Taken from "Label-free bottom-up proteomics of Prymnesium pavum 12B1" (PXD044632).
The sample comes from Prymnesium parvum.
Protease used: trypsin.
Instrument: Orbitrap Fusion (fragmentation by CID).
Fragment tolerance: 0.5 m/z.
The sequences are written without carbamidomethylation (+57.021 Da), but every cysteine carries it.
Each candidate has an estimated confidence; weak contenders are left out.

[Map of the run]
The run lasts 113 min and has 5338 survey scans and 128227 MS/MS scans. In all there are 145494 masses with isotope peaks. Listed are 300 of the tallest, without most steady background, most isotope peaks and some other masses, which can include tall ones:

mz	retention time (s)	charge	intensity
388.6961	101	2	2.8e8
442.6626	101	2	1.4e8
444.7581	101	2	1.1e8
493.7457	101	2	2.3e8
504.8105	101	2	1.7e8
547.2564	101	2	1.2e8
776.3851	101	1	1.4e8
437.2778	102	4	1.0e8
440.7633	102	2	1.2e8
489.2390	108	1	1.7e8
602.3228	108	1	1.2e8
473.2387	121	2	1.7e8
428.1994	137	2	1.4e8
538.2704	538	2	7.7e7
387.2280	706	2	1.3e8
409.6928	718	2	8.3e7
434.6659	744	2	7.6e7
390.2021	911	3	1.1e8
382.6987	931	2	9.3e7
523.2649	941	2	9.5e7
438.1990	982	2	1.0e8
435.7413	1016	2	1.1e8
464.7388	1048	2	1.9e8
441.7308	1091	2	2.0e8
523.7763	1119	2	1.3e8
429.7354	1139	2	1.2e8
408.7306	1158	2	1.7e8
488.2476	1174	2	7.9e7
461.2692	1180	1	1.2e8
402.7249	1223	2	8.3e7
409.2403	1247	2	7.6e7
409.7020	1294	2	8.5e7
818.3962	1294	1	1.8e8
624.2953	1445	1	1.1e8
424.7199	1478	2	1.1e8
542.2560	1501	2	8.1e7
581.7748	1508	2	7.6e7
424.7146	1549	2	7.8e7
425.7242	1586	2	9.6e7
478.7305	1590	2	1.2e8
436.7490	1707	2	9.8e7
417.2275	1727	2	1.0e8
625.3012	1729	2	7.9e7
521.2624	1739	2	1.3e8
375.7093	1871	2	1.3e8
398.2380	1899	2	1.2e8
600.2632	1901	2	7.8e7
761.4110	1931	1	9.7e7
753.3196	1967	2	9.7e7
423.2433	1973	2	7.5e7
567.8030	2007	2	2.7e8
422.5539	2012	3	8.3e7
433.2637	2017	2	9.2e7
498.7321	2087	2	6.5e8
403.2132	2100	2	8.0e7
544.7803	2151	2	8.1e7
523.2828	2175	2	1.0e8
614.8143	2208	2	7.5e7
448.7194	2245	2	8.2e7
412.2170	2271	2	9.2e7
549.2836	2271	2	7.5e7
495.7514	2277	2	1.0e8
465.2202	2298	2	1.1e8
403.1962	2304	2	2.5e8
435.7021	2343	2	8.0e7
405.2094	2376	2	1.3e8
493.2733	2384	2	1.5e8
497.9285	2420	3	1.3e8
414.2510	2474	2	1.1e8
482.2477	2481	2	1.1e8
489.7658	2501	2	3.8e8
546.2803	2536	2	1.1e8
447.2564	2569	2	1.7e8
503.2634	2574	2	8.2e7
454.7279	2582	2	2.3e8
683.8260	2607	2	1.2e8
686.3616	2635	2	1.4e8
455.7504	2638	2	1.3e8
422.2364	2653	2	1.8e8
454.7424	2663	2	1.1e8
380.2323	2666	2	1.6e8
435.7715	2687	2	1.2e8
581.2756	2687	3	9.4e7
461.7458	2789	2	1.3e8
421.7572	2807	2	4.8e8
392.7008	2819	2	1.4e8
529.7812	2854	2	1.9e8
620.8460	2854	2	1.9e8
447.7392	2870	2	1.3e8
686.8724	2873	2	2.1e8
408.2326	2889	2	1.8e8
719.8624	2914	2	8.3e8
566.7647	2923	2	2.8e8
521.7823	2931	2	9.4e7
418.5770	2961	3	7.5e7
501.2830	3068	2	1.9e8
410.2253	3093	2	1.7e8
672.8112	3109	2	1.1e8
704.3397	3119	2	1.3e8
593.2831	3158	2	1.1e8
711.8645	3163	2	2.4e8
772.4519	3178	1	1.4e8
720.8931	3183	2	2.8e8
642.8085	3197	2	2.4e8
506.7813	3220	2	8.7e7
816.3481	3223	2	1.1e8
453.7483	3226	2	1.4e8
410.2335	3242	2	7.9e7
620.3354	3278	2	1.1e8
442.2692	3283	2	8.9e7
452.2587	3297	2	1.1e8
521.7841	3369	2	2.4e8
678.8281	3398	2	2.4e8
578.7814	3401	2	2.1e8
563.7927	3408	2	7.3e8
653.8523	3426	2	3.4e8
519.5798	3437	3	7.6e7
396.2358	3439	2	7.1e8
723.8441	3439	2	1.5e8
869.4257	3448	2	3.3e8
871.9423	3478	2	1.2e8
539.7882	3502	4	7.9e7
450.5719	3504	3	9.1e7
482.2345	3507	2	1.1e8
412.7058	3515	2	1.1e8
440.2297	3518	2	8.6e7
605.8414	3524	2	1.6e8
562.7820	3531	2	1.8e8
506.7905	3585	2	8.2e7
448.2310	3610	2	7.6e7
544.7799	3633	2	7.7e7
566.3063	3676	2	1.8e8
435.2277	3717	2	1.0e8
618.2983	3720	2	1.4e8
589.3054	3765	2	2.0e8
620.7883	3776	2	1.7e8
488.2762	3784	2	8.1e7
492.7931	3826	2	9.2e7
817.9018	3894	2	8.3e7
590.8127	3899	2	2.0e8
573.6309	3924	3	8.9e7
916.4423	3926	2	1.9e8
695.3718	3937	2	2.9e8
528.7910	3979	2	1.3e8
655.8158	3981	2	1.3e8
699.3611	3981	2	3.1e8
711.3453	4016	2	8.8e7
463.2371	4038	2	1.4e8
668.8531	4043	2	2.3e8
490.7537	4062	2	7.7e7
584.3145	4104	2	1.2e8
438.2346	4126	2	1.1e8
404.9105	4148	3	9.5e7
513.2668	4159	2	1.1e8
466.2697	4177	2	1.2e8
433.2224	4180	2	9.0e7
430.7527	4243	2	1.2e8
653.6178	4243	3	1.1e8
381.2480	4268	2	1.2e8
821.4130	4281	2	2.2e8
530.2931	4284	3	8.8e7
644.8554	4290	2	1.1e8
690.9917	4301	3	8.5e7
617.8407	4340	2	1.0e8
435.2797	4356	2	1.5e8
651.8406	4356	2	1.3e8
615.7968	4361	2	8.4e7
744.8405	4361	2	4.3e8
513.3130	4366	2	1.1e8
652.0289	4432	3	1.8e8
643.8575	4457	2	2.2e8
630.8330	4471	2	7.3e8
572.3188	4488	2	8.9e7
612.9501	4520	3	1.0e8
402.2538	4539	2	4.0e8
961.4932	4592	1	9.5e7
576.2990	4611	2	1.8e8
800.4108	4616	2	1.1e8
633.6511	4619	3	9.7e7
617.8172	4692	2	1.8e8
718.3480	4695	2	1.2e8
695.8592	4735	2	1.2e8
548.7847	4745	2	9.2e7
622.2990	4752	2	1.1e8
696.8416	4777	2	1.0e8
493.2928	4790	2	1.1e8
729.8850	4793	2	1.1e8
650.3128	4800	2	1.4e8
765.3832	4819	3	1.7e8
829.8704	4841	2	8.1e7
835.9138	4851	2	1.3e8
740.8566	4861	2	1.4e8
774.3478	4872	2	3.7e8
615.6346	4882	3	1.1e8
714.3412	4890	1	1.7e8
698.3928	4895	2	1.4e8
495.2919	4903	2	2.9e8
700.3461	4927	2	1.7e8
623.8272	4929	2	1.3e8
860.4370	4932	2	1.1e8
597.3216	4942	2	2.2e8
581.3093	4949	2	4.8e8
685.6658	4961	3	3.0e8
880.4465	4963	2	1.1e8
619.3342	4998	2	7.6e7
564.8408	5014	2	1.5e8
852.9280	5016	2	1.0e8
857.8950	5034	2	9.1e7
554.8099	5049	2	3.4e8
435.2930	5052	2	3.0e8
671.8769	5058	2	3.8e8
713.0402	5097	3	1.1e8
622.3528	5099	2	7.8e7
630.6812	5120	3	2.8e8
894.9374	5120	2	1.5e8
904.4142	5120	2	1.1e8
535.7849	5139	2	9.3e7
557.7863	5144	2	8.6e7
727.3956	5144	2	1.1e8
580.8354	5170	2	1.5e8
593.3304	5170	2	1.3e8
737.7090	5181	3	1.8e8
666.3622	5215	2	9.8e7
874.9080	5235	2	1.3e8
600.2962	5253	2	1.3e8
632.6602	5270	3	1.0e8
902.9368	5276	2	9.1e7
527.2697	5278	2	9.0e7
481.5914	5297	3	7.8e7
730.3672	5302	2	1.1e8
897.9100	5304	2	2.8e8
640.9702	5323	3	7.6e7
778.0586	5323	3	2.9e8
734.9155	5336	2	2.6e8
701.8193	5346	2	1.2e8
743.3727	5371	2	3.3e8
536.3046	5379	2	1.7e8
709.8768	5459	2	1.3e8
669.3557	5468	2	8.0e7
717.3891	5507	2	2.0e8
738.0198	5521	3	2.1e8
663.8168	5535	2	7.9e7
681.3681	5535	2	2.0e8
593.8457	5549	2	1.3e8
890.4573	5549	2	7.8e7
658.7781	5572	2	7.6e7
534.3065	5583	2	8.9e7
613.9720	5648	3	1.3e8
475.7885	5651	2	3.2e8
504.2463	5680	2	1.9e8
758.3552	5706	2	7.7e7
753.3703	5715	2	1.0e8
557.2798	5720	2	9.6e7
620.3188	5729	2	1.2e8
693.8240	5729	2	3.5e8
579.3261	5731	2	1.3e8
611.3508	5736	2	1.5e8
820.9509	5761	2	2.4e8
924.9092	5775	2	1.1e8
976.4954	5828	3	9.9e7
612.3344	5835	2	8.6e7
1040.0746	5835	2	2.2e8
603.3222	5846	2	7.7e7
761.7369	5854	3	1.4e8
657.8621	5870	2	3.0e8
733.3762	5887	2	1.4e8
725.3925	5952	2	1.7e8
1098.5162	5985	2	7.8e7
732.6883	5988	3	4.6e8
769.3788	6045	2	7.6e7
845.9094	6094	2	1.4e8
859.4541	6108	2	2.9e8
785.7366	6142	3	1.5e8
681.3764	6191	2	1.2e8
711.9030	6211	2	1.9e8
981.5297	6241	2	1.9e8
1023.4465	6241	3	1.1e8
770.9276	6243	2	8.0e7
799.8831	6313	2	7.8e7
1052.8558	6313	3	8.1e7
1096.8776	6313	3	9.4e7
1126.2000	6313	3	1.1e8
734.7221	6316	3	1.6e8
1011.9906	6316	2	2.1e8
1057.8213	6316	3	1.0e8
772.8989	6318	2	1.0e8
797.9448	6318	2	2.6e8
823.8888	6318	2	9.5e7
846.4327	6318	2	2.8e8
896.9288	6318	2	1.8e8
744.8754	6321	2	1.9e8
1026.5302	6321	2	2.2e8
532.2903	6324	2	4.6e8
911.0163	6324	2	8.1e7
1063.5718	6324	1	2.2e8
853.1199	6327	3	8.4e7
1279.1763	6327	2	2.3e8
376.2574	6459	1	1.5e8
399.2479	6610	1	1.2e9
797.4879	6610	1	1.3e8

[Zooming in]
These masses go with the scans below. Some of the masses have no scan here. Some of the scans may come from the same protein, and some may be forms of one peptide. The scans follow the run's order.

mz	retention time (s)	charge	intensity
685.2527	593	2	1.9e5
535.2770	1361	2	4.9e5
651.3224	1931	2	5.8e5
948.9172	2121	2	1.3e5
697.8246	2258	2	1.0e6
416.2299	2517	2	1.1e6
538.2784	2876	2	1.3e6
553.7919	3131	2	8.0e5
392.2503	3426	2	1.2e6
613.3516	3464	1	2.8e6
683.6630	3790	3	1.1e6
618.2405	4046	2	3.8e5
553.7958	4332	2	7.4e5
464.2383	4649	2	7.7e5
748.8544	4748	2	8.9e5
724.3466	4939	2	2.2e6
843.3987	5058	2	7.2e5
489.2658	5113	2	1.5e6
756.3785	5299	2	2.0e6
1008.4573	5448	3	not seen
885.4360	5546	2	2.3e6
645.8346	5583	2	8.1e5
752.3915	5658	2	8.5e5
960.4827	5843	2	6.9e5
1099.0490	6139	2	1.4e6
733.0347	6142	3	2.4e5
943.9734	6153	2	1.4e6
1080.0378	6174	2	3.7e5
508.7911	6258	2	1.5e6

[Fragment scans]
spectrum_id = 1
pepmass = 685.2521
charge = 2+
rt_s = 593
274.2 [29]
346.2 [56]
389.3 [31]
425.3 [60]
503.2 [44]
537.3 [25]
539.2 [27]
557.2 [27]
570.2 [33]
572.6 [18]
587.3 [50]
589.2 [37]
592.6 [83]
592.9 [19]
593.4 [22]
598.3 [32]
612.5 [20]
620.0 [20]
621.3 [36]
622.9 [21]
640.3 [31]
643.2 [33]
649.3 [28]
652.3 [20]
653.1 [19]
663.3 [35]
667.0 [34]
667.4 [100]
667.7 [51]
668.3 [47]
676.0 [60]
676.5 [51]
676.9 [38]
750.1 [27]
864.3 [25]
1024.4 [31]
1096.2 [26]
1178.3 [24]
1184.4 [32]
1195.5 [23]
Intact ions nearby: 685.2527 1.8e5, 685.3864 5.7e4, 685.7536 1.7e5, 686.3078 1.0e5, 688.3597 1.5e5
Sequence: GQCCNSCNDVR [very strong]
Protein: Endoplasmic reticulum vesicle transporter C-terminal domain-containing protein (AB1Y20_021976, A0AB34JHL6)
Fragment annotation: y9++ 592.6, precursor-H2O++ 676.0, b3+ 346.2, y4+ 503.2, y5+ 663.3, y9+ 1184.4, y8+ 1024.4, y3+ 389.3, y2+ 274.2, y7+ 864.3, b10-NH3+ 1178.3, b10+ 1195.5, b5+ 620.0

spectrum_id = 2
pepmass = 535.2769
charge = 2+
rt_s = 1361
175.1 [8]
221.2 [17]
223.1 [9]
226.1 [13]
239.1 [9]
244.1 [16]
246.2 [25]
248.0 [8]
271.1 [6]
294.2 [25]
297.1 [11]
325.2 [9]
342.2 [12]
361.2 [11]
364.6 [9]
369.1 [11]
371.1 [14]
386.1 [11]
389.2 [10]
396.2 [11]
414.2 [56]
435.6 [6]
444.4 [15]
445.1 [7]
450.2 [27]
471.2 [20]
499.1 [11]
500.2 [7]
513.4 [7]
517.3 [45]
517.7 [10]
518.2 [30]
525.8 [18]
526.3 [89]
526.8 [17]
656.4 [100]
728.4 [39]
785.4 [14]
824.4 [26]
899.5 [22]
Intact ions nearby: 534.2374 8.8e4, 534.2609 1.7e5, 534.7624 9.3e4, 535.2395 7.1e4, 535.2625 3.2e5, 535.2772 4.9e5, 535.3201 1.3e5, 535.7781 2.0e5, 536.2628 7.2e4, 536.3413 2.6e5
Sequence: VANEPPTDVK [very strong]
Protein: IPT/TIG domain-containing protein (AB1Y20_017818, A0AB34JN64)
Fragment annotation: y6+ 656.4, precursor-H2O++ 526.3, b4+ 414.2, y8++ 450.2, b8+ 824.4, y2+ 246.2, y8+ 899.5, y4-H2O+ 444.4, y7+ 785.4, a4+ 386.1, y3+ 361.2, b4-H2O+ 396.2, y5-H2O++ 271.1

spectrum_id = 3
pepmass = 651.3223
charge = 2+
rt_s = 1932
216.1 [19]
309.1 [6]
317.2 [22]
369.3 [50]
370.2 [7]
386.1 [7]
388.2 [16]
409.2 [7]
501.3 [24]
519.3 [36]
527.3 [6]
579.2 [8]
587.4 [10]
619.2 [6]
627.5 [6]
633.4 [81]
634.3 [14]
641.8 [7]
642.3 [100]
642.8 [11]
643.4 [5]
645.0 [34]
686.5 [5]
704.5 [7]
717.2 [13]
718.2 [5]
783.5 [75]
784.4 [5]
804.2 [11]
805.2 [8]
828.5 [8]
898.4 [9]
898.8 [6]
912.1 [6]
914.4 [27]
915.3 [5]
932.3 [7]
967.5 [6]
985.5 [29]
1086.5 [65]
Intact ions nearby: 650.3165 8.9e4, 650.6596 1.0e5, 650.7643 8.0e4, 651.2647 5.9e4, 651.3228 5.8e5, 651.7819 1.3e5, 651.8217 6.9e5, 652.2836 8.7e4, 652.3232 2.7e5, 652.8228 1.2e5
Sequence: SQTSDPNAIAAAR [very strong]
Protein: PH domain-containing protein (AB1Y20_015495, A0AB34K1P2)
Fragment annotation: precursor-H2O++ 642.3, y8+ 783.5, y11+ 1086.5, b5+ 519.3, y10+ 985.5, b9+ 914.4, y5+ 501.3, b3+ or y3+ 317.2, b2+ 216.1, y4+ 388.2, y9+ 898.4, b4-H2O+ 386.1, y7+ 686.5, b9+ M+1 915.3

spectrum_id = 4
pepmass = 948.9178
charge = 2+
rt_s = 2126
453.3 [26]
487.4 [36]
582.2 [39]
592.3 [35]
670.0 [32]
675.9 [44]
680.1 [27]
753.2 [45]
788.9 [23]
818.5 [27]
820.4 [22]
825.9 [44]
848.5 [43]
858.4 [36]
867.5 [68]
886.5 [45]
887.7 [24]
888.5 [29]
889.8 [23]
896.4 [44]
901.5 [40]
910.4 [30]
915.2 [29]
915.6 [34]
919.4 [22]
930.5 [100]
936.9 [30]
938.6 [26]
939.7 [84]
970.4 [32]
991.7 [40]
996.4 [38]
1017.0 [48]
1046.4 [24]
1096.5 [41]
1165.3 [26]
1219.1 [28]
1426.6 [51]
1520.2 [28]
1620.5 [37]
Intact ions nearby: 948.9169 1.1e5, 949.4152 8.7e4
Sequence: AASAAVDQSTGAGMESSGSGR [strong]
Protein: Vesicle-fusing ATPase (AB1Y20_001303, A0AB34KAN6)
Fragment annotation: precursor-H2O++ 939.7, y9+ 867.5, y15+ 1426.6, y12+ 1096.5, y13++ 592.3, y10+ 938.6, b6-H2O+ 453.3

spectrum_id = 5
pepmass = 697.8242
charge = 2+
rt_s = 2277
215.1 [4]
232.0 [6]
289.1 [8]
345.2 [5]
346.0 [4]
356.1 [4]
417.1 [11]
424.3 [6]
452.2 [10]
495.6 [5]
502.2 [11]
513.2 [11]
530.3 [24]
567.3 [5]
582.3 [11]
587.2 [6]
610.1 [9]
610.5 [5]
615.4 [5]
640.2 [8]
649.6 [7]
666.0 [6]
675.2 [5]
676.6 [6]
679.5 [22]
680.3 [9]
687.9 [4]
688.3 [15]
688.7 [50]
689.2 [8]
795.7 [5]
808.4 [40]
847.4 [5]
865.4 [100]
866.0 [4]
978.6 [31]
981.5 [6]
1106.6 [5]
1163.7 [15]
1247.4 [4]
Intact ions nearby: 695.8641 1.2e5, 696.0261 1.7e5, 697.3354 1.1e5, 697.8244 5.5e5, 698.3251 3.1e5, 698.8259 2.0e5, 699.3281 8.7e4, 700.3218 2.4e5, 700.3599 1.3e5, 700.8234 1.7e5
Sequence: ACGQIGPTGTYNR [very strong]
Protein: IPT/TIG domain-containing protein (AB1Y20_017818, A0AB34JN64)
Fragment annotation: y8+ 865.4, precursor-H2O++ 688.7, y7+ 808.4, y9+ 978.6, b5+ 530.3, y11+ 1163.7, a5+ 502.2, y11++ 582.3, b4+ 417.1, b5-NH3+ 513.2, y3+ 452.2, y5+ 610.1, b3+ or y2+ 289.1, b6+ 587.2, b2+ 232.0, y8-H2O++ 424.3, y8-H2O+ 847.4, y6++ 356.1

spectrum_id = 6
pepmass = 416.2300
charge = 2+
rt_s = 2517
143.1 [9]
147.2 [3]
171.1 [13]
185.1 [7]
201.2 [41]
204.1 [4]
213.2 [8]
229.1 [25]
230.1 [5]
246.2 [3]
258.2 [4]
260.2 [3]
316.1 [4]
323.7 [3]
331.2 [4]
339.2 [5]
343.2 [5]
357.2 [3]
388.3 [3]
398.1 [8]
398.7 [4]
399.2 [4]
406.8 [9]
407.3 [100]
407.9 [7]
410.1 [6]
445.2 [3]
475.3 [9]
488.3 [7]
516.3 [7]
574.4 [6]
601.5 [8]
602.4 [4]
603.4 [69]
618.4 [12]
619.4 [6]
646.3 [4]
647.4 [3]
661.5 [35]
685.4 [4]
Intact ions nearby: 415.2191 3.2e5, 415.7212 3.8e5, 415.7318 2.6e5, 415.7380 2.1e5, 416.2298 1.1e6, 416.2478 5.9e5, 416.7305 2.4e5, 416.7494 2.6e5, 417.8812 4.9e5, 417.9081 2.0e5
Sequence: DLSAQLGK [strong] or AVTDGAIGK [very weak]
Different peptides fit this precursor.
Protein: IPT/TIG domain-containing protein (AB1Y20_017818, A0AB34JN64)
Fragment annotation (first sequence): precursor-H2O++ 407.3, y6+ 603.4, a2+ 201.2, b2+ 229.1, y5+ 516.3, b3+ 316.1, b7+ 685.4, y2+ 204.1, y4+ 445.2, y1+ 147.2

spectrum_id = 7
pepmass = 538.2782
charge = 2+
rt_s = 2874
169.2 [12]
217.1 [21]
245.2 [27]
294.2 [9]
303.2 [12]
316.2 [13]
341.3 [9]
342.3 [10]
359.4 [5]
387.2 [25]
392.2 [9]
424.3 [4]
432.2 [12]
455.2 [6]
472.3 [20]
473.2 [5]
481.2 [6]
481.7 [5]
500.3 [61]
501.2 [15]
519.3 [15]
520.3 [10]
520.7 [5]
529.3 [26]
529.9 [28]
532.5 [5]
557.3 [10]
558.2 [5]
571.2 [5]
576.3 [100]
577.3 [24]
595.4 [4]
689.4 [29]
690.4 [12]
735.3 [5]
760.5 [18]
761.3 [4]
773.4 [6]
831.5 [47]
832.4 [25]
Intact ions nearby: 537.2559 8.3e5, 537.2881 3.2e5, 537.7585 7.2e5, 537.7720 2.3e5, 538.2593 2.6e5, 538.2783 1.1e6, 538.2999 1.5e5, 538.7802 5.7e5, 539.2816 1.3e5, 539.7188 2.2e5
Sequence: LMAALGSEGAR [very strong]
Protein: IPT/TIG domain-containing protein (AB1Y20_017818, A0AB34JN64)
Fragment annotation: y6+ 576.3, b5+ 500.3, y9+ 831.5, y7+ 689.4, b2+ 245.2, y9+ M+1 832.4, b4+ 387.2, y6+ M+1 577.3, a2+ 217.1, a5+ 472.3, y8+ 760.5, y5+ 519.3, b3+ 316.2, y4+ 432.2, y3+ 303.2, y7+ M+1 690.4, b6+ 557.3, b8+ 773.4, y10++ 481.7, a4+ 359.4, y8+ M+1 761.3

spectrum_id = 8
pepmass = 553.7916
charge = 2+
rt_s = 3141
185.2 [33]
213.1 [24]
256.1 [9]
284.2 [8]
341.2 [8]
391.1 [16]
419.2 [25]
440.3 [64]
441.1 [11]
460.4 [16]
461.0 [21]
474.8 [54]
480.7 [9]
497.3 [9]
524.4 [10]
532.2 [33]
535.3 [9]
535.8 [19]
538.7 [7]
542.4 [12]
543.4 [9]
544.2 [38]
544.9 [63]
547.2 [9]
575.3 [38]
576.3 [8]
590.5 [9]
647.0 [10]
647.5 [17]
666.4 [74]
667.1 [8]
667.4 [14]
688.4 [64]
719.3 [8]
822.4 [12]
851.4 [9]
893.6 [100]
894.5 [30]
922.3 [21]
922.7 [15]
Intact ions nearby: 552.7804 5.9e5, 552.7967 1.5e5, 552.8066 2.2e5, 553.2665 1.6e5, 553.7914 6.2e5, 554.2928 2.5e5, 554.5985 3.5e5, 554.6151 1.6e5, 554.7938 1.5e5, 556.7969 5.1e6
Sequence: IAAYIDPSTR [very strong]
Protein: Protein kinase domain-containing protein (AB1Y20_016196, A0AB34IFN7)
Fragment annotation: y6+ 688.4, precursor-H2O++ 544.9, y5+ 575.3, b5+ 532.2, b2+ 185.2, b4+ 419.2, y8+ 922.3, b6+ 647.5, a4+ 391.1, y4+ 460.4, y7+ 851.4, y9++ 497.3, b3+ 256.1, y5+ M+1 576.3

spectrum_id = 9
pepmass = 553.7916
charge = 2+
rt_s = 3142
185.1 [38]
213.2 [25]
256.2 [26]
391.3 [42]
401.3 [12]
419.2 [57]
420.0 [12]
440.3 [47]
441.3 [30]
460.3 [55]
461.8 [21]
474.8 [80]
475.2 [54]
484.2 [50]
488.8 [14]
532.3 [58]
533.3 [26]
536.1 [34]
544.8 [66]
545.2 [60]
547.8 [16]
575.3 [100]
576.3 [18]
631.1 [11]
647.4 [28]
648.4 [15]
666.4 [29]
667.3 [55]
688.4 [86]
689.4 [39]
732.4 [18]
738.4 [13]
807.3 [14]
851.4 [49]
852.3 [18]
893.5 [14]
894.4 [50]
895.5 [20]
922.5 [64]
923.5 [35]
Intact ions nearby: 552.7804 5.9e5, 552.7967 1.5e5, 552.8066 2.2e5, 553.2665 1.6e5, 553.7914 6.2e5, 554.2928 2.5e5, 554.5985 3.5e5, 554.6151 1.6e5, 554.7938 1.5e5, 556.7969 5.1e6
Same precursor as scan 8 and at about the same time. The peaks in common include scan 8's b4+, b5+, b6+, y4+, y5+, y6+, y7+ and y8+.
Sequence: IAAYIDPSTR [very strong]
Protein: Protein kinase domain-containing protein (AB1Y20_016196, A0AB34IFN7)
Fragment annotation: y5+ 575.3, y6+ 688.4, precursor-H2O++ 544.8, y8+ 922.5, b5+ 532.3, b4+ 419.2, y4+ 460.3, y7+ 851.4, y6+ M+1 689.4, b2+ 185.1, y8+ M+1 923.5, b6+ 647.4, b5+ M+1 533.3, b3+ 256.2, y8++ 461.8, y5+ M+1 576.3, y7+ M+1 852.3, b6+ M+1 648.4, b4+ M+1 420.0, b4-H2O+ 401.3

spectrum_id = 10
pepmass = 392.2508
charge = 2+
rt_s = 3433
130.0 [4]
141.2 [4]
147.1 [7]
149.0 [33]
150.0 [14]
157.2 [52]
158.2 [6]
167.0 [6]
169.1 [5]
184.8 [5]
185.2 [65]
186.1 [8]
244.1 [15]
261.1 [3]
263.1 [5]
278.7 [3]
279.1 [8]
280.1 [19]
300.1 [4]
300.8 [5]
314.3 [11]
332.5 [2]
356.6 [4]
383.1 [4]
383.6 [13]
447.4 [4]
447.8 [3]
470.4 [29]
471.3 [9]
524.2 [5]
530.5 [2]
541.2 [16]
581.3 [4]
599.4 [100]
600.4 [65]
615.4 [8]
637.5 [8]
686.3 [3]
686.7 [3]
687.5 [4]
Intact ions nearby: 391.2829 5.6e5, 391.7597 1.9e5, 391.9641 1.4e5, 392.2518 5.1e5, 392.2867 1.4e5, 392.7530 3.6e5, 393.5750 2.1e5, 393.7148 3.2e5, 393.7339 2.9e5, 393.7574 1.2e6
Sequence: ALEPLLK [strong]
Protein: Protein kinase domain-containing protein (AB1Y20_016196, A0AB34IFN7)
Fragment annotation: y5+ 599.4, b2+ 185.2, a2+ 157.2, y4+ 470.4, b3+ 314.3, y4+ M+1 471.3, b6+ 637.5, y1+ 147.1, b5+ 524.2, y1-NH3+ 130.0

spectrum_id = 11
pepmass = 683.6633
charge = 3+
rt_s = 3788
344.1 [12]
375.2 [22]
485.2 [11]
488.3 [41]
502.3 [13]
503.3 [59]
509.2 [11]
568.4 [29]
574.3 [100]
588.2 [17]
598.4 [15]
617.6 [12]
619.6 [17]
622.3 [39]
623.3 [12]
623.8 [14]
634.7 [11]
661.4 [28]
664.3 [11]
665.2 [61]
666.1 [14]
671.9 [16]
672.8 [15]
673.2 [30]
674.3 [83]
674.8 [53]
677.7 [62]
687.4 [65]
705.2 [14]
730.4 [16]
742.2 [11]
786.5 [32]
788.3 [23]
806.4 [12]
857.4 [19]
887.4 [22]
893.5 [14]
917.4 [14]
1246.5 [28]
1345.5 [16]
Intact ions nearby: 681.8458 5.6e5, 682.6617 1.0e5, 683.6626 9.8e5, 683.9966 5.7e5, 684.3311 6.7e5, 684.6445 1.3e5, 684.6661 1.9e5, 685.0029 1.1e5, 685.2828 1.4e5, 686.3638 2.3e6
Sequence: QFNEATDEKEAVIAQAER [very strong]
Protein: IPT/TIG domain-containing protein (AB1Y20_017818, A0AB34JN64)
Fragment annotation: y5+ 574.3, b6-NH3+ 674.3, y6+ 687.4, precursor-H2O+++ 677.7, y4+ 503.3, y11++ 622.3, y7+ 786.5, b11-NH3+ 1246.5, b7-H2O+ 788.3, y3+ 375.2, y16++ 887.4, y8+ 857.4, b10-NH3++ or b10-H2O++ 588.2, y13++ 730.4, b8-H2O+ 917.4, b4-NH3+ 502.3, b7+ 806.4

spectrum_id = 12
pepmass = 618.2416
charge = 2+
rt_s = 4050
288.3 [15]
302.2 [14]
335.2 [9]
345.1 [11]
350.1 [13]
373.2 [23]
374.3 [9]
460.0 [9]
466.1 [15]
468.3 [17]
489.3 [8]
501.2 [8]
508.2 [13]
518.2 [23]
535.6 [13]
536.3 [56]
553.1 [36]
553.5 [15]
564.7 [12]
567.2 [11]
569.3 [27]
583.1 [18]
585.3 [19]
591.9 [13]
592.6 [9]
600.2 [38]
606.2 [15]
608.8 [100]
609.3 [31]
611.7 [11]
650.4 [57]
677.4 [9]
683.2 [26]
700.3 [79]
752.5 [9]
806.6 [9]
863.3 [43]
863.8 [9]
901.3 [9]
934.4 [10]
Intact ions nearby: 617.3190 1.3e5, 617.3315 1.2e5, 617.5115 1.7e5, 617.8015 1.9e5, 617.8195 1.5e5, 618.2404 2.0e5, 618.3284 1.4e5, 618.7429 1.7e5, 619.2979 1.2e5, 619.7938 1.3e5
Sequence: ADDAYFSMCR [very strong]
Protein: Protein kinase domain-containing protein (AB1Y20_016196, A0AB34IFN7)
Fragment annotation: precursor-H2O++ 608.8, y5+ 700.3, b5+ 536.3, y6+ 863.3, y4+ 553.1, b6+ 683.2, b5-H2O+ 518.2, b4+ 373.2, y3+ 466.1, b3+ 302.2, a4+ 345.1, y7+ 934.4, y2+ 335.2, b8+ 901.3

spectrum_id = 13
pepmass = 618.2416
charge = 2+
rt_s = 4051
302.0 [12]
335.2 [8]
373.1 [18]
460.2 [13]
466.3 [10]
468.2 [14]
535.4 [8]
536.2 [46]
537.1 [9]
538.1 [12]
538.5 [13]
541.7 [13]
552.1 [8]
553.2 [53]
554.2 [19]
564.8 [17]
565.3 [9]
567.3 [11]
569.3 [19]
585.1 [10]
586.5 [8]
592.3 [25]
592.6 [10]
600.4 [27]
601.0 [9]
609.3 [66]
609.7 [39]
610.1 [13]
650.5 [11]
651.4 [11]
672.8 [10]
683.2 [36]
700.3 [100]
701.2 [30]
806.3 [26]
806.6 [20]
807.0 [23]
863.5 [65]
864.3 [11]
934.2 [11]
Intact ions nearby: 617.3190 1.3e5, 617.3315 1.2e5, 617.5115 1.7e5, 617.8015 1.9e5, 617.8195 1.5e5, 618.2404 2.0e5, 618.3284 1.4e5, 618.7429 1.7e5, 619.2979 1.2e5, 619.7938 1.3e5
The same precursor as scan 12 and at about the same time. Recurring here: that scan's b4+, b5+, b6+, y2+, y3+, y4+, y5+ and y6+.
Sequence: ADDAYFSMCR [very strong]
Protein: Protein kinase domain-containing protein (AB1Y20_016196, A0AB34IFN7)
Fragment annotation: y5+ 700.3, precursor-H2O++ 609.3, y6+ 863.5, y4+ 553.2, b5+ 536.2, b6+ 683.2, y5+ M+1 701.2, y4+ M+1 554.2, b4+ 373.1, b3+ 302.0, y6+ M+1 864.3, y3+ 466.3, b5+ M+1 537.1, y2+ 335.2

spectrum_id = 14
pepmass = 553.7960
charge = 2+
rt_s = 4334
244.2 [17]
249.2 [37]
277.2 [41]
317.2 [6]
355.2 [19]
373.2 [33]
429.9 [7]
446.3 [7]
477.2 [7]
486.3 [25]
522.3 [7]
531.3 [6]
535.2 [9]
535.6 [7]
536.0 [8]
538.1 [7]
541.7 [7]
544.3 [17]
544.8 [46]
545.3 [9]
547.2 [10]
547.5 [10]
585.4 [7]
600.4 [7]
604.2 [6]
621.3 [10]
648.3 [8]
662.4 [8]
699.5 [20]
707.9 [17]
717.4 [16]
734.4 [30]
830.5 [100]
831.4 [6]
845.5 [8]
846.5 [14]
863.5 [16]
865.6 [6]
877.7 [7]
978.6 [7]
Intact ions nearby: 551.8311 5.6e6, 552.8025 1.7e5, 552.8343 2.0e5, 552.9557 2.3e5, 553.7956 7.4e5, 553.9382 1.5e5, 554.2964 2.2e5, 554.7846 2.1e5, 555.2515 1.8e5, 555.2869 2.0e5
Sequence: LYMNVIEPK [very strong]
Protein: IPT/TIG domain-containing protein (AB1Y20_017818, A0AB34JN64)
Fragment annotation: y7+ 830.5, precursor-H2O++ 544.8, b2+ 277.2, a2+ 249.2, y3+ 373.2, b6+ 734.4, y4+ 486.3, y6+ 699.5, y3-H2O+ 355.2, y2+ 244.2, b6-NH3+ 717.4, b7+ 863.5, b7-NH3+ 846.5, b5+ 621.3, b7-H2O+ 845.5, y5+ 585.4, b4+ 522.3, y7+ M+1 831.4

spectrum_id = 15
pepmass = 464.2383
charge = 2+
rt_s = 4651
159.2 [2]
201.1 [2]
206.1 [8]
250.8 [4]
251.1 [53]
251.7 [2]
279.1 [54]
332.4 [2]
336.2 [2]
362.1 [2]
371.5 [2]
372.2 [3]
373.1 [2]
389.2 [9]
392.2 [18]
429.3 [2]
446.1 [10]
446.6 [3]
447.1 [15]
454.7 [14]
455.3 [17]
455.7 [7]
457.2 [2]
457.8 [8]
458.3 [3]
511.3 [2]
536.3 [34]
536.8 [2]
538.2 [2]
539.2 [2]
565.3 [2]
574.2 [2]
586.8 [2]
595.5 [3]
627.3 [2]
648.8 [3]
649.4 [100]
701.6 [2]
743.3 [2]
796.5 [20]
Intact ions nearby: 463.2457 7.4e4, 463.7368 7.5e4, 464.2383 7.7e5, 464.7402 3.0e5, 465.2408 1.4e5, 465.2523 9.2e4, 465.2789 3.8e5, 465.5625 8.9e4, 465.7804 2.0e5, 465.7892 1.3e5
Sequence: MFIFGGQK [very strong]
Protein: IPT/TIG domain-containing protein (AB1Y20_017818, A0AB34JN64)
Fragment annotation: y6+ 649.4, b2+ 279.1, a2+ 251.1, y5+ 536.3, y7+ 796.5, b3+ 392.2, precursor-H2O++ 455.3, y4+ 389.2, y4-NH3+ 372.2

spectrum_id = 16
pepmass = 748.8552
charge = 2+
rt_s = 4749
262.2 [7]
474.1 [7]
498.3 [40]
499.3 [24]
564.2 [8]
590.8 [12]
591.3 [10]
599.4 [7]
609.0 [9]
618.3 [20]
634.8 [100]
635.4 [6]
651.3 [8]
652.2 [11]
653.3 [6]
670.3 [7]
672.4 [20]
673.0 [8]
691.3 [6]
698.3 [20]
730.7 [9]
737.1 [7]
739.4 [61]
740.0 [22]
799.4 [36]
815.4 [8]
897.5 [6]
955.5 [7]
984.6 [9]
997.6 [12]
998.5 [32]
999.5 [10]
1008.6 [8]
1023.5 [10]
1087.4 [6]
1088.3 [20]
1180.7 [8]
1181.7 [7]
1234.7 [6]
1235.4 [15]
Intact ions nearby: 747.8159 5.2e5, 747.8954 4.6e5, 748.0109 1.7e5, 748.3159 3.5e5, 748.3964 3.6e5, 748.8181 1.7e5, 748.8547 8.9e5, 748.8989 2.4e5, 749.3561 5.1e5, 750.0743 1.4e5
Sequence: DIPDTGVPDLPDDK [very strong]
Protein: IPT/TIG domain-containing protein (AB1Y20_017818, A0AB34JN64)
Fragment annotation: y12++ 634.8, precursor-H2O++ 739.4, y7+ 799.4, b7+ 698.3, b12+ 1235.4, b10+ 1023.5, a7+ 670.3, b6+ 599.4, y9+ 955.5, y4+ 474.1, y2+ 262.2, y13++ 691.3

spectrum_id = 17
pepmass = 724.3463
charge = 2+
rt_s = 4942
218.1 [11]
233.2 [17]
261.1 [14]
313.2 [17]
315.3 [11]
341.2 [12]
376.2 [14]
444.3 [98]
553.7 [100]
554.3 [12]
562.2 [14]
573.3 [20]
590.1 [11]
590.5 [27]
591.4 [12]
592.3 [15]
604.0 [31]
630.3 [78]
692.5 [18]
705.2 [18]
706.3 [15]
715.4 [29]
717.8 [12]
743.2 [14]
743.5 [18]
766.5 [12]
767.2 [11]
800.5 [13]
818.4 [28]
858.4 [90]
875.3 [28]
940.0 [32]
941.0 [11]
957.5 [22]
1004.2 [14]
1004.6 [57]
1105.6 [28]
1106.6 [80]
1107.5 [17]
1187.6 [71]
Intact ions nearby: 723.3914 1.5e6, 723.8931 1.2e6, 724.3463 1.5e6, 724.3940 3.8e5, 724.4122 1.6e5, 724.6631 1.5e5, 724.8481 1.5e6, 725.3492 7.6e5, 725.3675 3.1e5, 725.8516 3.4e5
Sequence: FLDDVDLGEPEAK [very strong]
Protein: IPT/TIG domain-containing protein (AB1Y20_017818, A0AB34JN64)
Fragment annotation: y4+ 444.3, y8+ 858.4, y6+ 630.3, y11+ 1187.6, b9+ 1004.6, precursor-H2O++ 715.4, b8+ 875.3, b7+ 818.4, y9+ 957.5, y5+ 573.3, b6+ 705.2, a2+ 233.2, b3+ 376.2, a5+ 562.2, b2+ 261.1, b7-H2O+ 800.5, y2+ 218.1

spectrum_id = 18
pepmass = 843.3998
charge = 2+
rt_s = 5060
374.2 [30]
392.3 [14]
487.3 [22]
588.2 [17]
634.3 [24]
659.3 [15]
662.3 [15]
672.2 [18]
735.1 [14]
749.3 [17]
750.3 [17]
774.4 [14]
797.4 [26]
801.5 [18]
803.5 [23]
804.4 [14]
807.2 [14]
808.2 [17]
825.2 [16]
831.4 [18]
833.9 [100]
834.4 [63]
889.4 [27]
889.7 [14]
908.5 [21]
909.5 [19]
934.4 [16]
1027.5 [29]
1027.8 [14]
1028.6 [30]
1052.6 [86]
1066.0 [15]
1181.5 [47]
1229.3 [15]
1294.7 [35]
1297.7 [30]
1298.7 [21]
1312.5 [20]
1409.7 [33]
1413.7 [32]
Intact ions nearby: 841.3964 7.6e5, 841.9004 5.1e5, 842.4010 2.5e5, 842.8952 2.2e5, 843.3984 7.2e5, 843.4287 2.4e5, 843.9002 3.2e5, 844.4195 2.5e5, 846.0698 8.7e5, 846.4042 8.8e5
Sequence: YIDLEYDDATIAQR [very strong]
Protein: Endoplasmic reticulum vesicle transporter C-terminal domain-containing protein (AB1Y20_021976, A0AB34JHL6)
Fragment annotation: y9+ 1052.6, precursor-H2O++ 834.4, y10+ 1181.5, y11+ 1294.7, y12+ 1409.7, y3+ or b3-H2O+ 374.2, b8+ 1027.5, y8+ 889.4, b6+ 797.4, b5+ 634.3, y4+ or b4-H2O+ 487.3, b11+ 1312.5, y5+ 588.2, y6+ 659.3, b3+ 392.3, y7+ 774.4

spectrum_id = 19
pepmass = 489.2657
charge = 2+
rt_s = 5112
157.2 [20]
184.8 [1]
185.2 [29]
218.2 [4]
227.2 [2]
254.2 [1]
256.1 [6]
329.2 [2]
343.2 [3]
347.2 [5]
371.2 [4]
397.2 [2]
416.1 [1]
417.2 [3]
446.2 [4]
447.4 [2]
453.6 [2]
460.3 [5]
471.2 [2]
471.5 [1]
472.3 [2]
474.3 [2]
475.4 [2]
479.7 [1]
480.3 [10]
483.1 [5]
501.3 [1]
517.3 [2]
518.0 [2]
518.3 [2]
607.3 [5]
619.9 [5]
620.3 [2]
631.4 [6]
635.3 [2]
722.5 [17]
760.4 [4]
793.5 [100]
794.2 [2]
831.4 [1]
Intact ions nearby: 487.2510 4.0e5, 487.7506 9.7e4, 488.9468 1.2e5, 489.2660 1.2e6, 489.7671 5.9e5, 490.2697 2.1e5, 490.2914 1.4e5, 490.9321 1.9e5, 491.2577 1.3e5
Sequence: ALADFLEAK [very strong]
Protein: IPT/TIG domain-containing protein (AB1Y20_017818, A0AB34JN64)
Fragment annotation: y7+ 793.5, b2+ 185.2, a2+ 157.2, y6+ 722.5, precursor-H2O++ 480.3, b3+ 256.1, b6+ 631.4, y5+ 607.3, y3+ 347.2, y4+ 460.3, b7+ 760.4, y2+ 218.2, b4+ 371.2, a4+ 343.2, y3-H2O+ 329.2, b5+ 518.3

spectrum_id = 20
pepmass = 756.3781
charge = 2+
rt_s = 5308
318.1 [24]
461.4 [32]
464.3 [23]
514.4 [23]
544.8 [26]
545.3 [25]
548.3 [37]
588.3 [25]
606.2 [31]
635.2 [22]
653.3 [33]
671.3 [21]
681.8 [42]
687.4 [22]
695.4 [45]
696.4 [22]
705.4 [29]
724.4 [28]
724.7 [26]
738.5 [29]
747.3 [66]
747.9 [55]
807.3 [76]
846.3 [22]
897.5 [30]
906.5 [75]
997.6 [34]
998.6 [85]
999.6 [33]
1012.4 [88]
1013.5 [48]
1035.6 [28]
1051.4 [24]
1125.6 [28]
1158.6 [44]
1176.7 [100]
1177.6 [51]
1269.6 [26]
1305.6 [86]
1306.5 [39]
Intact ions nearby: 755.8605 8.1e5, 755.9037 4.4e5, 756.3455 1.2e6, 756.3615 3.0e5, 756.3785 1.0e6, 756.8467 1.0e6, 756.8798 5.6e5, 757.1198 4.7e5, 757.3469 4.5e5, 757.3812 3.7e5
Sequence: GLSEIDTTFSSLNK [very strong]
Protein: IPT/TIG domain-containing protein (AB1Y20_017818, A0AB34JN64)
Fragment annotation: y9+ 1012.4, precursor-H2O++ 747.3, y9+ M+1 1013.5, y6+ 695.4, y5+ 548.3, y4+ 461.4, y8+ 897.5, y10+ 1125.6, b10+ 1051.4, y6+ M+1 696.4, y12++ 671.3

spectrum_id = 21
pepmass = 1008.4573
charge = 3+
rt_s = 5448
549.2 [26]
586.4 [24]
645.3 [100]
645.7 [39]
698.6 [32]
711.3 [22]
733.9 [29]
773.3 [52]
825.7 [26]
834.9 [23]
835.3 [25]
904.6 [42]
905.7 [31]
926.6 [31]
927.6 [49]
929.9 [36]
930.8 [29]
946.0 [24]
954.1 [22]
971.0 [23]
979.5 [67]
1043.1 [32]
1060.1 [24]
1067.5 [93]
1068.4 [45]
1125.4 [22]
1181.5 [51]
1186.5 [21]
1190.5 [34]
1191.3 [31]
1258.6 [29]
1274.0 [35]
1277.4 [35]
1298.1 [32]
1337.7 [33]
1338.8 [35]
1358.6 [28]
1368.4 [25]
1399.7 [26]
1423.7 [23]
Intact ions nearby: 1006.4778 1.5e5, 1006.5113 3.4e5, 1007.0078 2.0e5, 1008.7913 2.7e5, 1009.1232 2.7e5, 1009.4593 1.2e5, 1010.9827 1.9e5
Sequence: SDVGHIFADTNGGSNTIGNVYMQPAGMNR [strong]
Protein: HNH endonuclease (AB1Y20_011553, A0AB34IK42)
Fragment annotation: y6+ 645.3, y9+ 1067.5, y7+ 773.3, y9+ M+1 1068.4, y8+ 904.6, y12+ M+1 1338.8, b25++ 1274.0, y12+ 1337.7, b14+ 1358.6, b27++ 1368.4, b17-H2O++ 834.9, a12+ 1186.5

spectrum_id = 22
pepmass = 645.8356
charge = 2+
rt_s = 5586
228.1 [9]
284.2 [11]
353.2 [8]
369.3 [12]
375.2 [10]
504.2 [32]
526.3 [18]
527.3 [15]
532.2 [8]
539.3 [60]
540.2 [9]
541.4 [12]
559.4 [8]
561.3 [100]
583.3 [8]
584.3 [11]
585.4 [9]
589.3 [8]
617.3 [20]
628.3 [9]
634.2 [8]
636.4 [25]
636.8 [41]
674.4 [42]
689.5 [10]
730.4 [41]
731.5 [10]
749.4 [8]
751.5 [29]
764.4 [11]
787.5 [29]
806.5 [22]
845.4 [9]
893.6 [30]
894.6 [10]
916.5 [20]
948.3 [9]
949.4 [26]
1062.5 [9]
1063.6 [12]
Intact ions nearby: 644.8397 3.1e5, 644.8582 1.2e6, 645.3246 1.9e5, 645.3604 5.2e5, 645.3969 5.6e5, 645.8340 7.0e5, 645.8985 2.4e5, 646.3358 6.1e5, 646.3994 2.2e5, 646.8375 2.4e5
Sequence: LGGFELLGEAER [very strong]
Protein: Protein kinase domain-containing protein (AB1Y20_016196, A0AB34IFN7)
Fragment annotation: y5+ 561.3, y6+ 674.4, precursor-H2O++ 636.8, b7+ 730.4, y4+ or b5+ 504.2, y7+ or b8+ 787.5, y8+ or b9+ 916.5, b6+ 617.3, y9+ 1063.6, b7+ M+1 731.5, y3+ or b4+ 375.2, b3+ 228.1, y9++ 532.2

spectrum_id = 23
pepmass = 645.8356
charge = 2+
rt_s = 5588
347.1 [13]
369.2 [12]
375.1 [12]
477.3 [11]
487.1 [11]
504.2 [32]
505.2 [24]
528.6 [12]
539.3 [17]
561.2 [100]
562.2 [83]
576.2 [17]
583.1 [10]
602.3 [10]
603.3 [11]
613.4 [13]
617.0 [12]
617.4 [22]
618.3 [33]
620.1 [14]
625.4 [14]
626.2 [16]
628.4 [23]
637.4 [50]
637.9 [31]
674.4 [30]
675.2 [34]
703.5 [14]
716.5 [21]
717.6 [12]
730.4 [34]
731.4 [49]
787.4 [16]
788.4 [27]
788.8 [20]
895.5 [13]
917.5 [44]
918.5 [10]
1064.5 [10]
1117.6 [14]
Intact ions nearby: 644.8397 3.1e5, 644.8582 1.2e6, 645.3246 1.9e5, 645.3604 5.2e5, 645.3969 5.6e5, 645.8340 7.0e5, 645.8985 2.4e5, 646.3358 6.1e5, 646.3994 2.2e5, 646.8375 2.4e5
The same precursor as scan 22 and at about the same time. Shared peaks include scan 22's b6+, b7+, y5+ and y6+.
Sequence: LGGFELLGEAER [strong]
Protein: Protein kinase domain-containing protein (AB1Y20_016196, A0AB34IFN7)
Fragment annotation: y5+ 561.2, b7+ 730.4, y4+ or b5+ 504.2, y6+ 674.4, b6+ 617.4, y7+ or b8+ 787.4, a4+ 347.1, y3+ or b4+ 375.1

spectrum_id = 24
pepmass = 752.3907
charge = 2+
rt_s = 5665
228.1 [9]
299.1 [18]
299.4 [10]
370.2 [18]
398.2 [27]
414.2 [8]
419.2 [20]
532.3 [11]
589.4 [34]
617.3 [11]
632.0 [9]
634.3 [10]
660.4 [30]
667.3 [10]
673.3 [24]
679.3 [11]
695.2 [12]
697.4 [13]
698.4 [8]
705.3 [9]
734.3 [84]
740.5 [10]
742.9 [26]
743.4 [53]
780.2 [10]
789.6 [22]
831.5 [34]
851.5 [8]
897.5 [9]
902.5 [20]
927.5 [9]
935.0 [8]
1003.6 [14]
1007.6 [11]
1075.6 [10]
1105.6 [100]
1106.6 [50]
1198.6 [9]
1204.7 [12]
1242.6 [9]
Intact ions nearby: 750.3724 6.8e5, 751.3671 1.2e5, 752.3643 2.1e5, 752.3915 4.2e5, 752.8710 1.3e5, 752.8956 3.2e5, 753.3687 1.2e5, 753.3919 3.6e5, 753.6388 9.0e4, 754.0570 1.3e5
Sequence: GLENSTLEAGLLMR [very strong]
Protein: IPT/TIG domain-containing protein (AB1Y20_017818, A0AB34JN64)
Fragment annotation: precursor-H2O++ 743.4, y5+ 589.4, y6+ 660.4, y7+ 789.6, y8+ 902.5, y3+ 419.2, y9+ 1003.6, b7-H2O+ 697.4, y11+ 1204.7, y4+ 532.3, y12++ 667.3, b12+ 1198.6, b9-H2O+ 897.5, b4+ 414.2

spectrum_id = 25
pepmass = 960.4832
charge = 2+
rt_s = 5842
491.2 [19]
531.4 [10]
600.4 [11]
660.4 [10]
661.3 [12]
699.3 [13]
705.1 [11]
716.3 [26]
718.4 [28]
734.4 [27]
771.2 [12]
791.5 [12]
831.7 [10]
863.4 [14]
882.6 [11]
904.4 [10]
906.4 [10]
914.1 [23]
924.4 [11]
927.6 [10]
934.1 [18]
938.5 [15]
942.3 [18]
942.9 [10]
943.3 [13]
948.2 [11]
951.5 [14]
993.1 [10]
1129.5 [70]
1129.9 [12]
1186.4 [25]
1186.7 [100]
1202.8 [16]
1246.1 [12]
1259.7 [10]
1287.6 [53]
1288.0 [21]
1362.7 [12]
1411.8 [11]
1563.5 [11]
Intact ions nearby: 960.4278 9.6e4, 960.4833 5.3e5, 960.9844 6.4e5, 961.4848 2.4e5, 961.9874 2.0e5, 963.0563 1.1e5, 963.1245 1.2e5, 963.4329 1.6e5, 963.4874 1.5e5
Sequence: VQEYLTGPQWGAVCALK [very strong]
Protein: IPT/TIG domain-containing protein (AB1Y20_017818, A0AB34JN64)
Fragment annotation: y11+ 1186.7, y10+ 1129.5, y12+ 1287.6, y7+ 718.4, b6+ 734.4, b6-H2O+ 716.3, y4+ 491.2, b10+ 1202.8, precursor-H2O++ 951.5, y6+ 661.3, b7+ 791.5, b13-H2O+ 1411.8, b11+ 1259.7, y8+ 904.4

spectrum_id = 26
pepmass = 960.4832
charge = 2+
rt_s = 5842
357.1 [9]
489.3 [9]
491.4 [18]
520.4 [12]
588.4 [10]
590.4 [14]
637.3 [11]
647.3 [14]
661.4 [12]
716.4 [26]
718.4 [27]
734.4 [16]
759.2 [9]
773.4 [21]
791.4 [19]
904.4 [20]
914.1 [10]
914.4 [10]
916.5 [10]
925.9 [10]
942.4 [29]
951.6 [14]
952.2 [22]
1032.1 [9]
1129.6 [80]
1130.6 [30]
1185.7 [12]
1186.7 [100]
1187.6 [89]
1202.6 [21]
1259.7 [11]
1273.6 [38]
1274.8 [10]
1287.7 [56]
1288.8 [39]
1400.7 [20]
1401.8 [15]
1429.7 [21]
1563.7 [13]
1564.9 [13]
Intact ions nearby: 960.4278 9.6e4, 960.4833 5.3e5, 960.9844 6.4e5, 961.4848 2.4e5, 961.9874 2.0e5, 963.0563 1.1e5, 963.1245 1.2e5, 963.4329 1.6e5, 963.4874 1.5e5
Same precursor as scan 25 and at about the same time. Recurring here: that scan's b11+, y4+, y6+, y7+, y8+, y10+, y11+ and y12+.
Sequence: VQEYLTGPQWGAVCALK [very strong]
Protein: IPT/TIG domain-containing protein (AB1Y20_017818, A0AB34JN64)
Fragment annotation: y11+ 1186.7, y11+ M+1 1187.6, y10+ 1129.6, y12+ 1287.7, y12+ M+1 1288.8, y10+ M+1 1130.6, y7+ 718.4, b6-H2O+ 716.4, b13+ 1429.7, b7-H2O+ 773.4, b10+ 1202.6, y13+ 1400.7, y8+ 904.4, b7+ 791.4, y4+ 491.4, b6+ 734.4, y13+ M+1 1401.8, y5+ 590.4, precursor-H2O++ 951.6, y14+ M+1 1564.9, y14+ 1563.7, y6+ 661.4, b4+ 520.4, b11+ 1259.7, b3+ 357.1

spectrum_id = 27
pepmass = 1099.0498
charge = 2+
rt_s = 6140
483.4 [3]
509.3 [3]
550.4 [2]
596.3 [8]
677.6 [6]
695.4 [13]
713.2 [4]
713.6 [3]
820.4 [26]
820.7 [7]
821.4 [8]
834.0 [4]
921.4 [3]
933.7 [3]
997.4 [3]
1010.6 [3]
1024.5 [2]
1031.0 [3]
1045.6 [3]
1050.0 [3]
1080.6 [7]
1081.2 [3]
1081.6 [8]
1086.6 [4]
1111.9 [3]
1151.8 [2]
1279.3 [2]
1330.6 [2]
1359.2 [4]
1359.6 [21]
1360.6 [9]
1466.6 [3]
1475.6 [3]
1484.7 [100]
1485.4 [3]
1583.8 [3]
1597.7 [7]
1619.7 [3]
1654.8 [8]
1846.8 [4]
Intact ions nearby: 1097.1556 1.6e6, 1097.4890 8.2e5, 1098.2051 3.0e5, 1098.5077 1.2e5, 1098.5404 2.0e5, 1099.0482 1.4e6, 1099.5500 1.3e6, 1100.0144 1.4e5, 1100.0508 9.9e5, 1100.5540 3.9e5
Sequence: LVTASAGLPFETGEEVSSFAGK [strong]
Protein: Protein kinase domain-containing protein (AB1Y20_016196, A0AB34IFN7)
Fragment annotation: y14+ 1484.7, y7+ or b8-H2O+ 695.4, y16+ 1654.8, y6+ 596.3, y15+ 1597.7, b11+ 1086.6, y10+ 1010.6, y14-H2O+ 1466.6, b8+ 713.6, y5+ 509.3, b16-H2O+ 1583.8

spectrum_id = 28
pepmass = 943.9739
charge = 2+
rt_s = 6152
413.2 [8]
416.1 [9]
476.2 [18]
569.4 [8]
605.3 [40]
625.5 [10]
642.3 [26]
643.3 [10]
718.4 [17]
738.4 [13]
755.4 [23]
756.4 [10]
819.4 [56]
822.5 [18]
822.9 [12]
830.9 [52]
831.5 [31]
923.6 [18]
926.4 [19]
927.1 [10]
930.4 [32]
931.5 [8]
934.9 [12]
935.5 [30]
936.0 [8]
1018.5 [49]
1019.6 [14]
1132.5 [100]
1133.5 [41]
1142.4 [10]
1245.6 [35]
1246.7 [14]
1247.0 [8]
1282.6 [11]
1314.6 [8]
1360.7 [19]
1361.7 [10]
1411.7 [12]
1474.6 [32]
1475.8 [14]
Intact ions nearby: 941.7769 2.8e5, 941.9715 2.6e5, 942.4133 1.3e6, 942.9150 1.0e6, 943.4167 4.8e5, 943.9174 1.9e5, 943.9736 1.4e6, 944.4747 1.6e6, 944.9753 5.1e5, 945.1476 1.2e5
Sequence: ILWNDINAQTLEEEAK [very strong]
Protein: IPT/TIG domain-containing protein (AB1Y20_017818, A0AB34JN64)
Fragment annotation: y10+ 1132.5, y7+ 819.4, y14++ 830.9, y9+ 1018.5, y10+ M+1 1133.5, y5+ 605.3, y11+ 1245.6, y13+ 1474.6, y8-NH3+ 930.4, precursor-H2O++ 935.5, b5+ 642.3, b6+ 755.4, y12+ 1360.7, y4+ 476.2, y6+ 718.4, y11+ M+1 1246.7, y13+ M+1 1475.8, y9+ M+1 1019.6, b6-NH3+ 738.4, b12+ 1411.7, b11+ 1282.6, b6+ M+1 756.4, y12+ M+1 1361.7, b5+ M+1 643.3, y8-NH3+ M+1 931.5, b3+ 413.2

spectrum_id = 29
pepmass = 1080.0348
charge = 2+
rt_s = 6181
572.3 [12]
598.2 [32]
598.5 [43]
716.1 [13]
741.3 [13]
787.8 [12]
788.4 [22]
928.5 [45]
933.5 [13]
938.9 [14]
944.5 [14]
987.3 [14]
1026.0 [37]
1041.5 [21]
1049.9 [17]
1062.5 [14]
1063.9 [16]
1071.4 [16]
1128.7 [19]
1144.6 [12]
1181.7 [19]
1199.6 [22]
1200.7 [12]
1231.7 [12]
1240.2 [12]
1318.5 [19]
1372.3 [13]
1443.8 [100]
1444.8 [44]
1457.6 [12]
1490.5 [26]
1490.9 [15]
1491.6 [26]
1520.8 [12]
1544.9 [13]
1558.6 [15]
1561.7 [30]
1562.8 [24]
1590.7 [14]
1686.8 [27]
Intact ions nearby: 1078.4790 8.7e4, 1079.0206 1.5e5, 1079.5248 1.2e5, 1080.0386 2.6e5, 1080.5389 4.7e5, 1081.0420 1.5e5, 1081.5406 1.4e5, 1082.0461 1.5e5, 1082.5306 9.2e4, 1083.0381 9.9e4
Sequence: ASNSLGADPFASLGMAAPAPVSK [strong]
Protein: Protein kinase domain-containing protein (AB1Y20_016196, A0AB34IFN7)
Fragment annotation: y15+ 1443.8, y10+ 928.5, y15+ M+1 1444.8, y6+ 598.5, b17+ 1561.7, y18+ 1686.8, b16+ 1490.5, b17+ M+1 1562.8, y13+ 1199.6, y11+ 1041.5, y13-H2O+ 1181.7, y12+ 1128.7, y16+ 1558.6, b8+ 716.1, y13+ M+1 1200.7, b13+ 1231.7

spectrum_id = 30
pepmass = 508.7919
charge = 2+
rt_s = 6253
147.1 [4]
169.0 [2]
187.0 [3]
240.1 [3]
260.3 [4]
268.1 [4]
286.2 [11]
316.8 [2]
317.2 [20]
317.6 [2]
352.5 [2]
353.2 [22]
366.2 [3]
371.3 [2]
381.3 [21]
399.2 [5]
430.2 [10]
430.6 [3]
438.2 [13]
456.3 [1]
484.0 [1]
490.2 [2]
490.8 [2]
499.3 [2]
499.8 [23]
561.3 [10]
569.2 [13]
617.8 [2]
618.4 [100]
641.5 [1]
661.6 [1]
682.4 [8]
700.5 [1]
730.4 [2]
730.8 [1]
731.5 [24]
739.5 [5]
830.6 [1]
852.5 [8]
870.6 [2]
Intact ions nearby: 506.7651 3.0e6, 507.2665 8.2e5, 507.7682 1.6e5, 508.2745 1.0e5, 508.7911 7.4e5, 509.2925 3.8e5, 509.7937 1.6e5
Sequence: EGVLGMLGLK [very strong]
Protein: Amino acid transporter transmembrane domain-containing protein (AB1Y20_007150, A0AB34ITL8)
Fragment annotation: y6+ 618.4, y7+ 731.5, precursor-H2O++ 499.8, b4-H2O+ 381.3, y3+ 317.2, b5-H2O+ 438.2, b6-H2O+ 569.2, b3+ 286.2, y4+ 430.2, y5+ 561.3, b9-H2O+ 852.5, b7-H2O+ 682.4, b8-H2O+ 739.5, b4+ 399.2, b3-H2O+ 268.1, y1+ 147.1, y2+ 260.3, y7++ 366.2, b2+ 187.0, a4+ 371.3, b2-H2O+ 169.0, b5+ 456.3

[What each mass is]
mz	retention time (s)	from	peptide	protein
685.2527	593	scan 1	GQCCNSCNDVR	Endoplasmic reticulum vesicle transporter C-terminal domain-containing protein (A0AB34JHL6)
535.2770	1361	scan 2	VANEPPTDVK	IPT/TIG domain-containing protein (A0AB34JN64)
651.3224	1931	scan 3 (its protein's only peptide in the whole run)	SQTSDPNAIAAAR	PH domain-containing protein (A0AB34K1P2) (rests on one peptide)
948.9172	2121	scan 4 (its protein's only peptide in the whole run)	AASAAVDQSTGAGMESSGSGR	Vesicle-fusing ATPase (A0AB34KAN6) (rests on one peptide)
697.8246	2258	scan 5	ACGQIGPTGTYNR	IPT/TIG domain-containing protein (A0AB34JN64)
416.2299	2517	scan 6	DLSAQLGK	IPT/TIG domain-containing protein (A0AB34JN64)
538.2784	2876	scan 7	LMAALGSEGAR	IPT/TIG domain-containing protein (A0AB34JN64)
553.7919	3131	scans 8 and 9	IAAYIDPSTR	Protein kinase domain-containing protein (A0AB34IFN7)
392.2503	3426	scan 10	ALEPLLK	Protein kinase domain-containing protein (A0AB34IFN7)
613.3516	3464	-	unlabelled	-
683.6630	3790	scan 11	QFNEATDEKEAVIAQAER	IPT/TIG domain-containing protein (A0AB34JN64)
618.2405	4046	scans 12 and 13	ADDAYFSMCR	Protein kinase domain-containing protein (A0AB34IFN7)
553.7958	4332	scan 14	LYMNVIEPK	IPT/TIG domain-containing protein (A0AB34JN64)
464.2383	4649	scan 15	MFIFGGQK	IPT/TIG domain-containing protein (A0AB34JN64)
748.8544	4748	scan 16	DIPDTGVPDLPDDK	IPT/TIG domain-containing protein (A0AB34JN64)
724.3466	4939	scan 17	FLDDVDLGEPEAK	IPT/TIG domain-containing protein (A0AB34JN64)
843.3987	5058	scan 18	YIDLEYDDATIAQR	Endoplasmic reticulum vesicle transporter C-terminal domain-containing protein (A0AB34JHL6)
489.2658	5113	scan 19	ALADFLEAK	IPT/TIG domain-containing protein (A0AB34JN64)
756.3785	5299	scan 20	GLSEIDTTFSSLNK	IPT/TIG domain-containing protein (A0AB34JN64)
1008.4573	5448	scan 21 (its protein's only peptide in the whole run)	SDVGHIFADTNGGSNTIGNVYMQPAGMNR	HNH endonuclease (A0AB34IK42) (rests on one peptide)
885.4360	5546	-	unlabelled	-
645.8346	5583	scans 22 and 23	LGGFELLGEAER	Protein kinase domain-containing protein (A0AB34IFN7)
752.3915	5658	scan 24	GLENSTLEAGLLMR	IPT/TIG domain-containing protein (A0AB34JN64)
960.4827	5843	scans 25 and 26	VQEYLTGPQWGAVCALK	IPT/TIG domain-containing protein (A0AB34JN64)
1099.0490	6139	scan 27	LVTASAGLPFETGEEVSSFAGK	Protein kinase domain-containing protein (A0AB34IFN7)
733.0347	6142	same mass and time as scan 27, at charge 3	LVTASAGLPFETGEEVSSFAGK	Protein kinase domain-containing protein (A0AB34IFN7)
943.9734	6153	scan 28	ILWNDINAQTLEEEAK	IPT/TIG domain-containing protein (A0AB34JN64)
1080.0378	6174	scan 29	ASNSLGADPFASLGMAAPAPVSK	Protein kinase domain-containing protein (A0AB34IFN7)
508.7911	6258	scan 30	EGVLGMLGLK	Amino acid transporter transmembrane domain-containing protein (A0AB34ITL8)

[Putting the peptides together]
- Scans 1 and 18: 2 peptides of Endoplasmic reticulum vesicle transporter C-terminal domain-containing protein (AB1Y20_021976, A0AB34JHL6). These scans cover residues 130-143 and 163-173 of its 395 residues.
- Scans 2, 5, 6, 7, 11, 14, 15, 16, 17, 19, 20, 24, 25, 26 and 28: 14 peptides of IPT/TIG domain-containing protein (AB1Y20_017818, A0AB34JN64). These scans cover residues 289-296, 614-627, 799-807, 945-958, 1086-1101, 1354-1362, 1665-1672, 1860-1873, 2814-2826, 3147-3164, 3175-3185, 3667-3683, 3893-3902 and 4189-4201 of its 4402 residues.
- Scans 8, 9, 10, 12, 13, 22, 23, 27 and 29: 6 peptides of Protein kinase domain-containing protein (AB1Y20_016196, A0AB34IFN7). These scans cover residues 19-40, 172-193, 342-348, 465-474 and 916-938 of its 973 residues.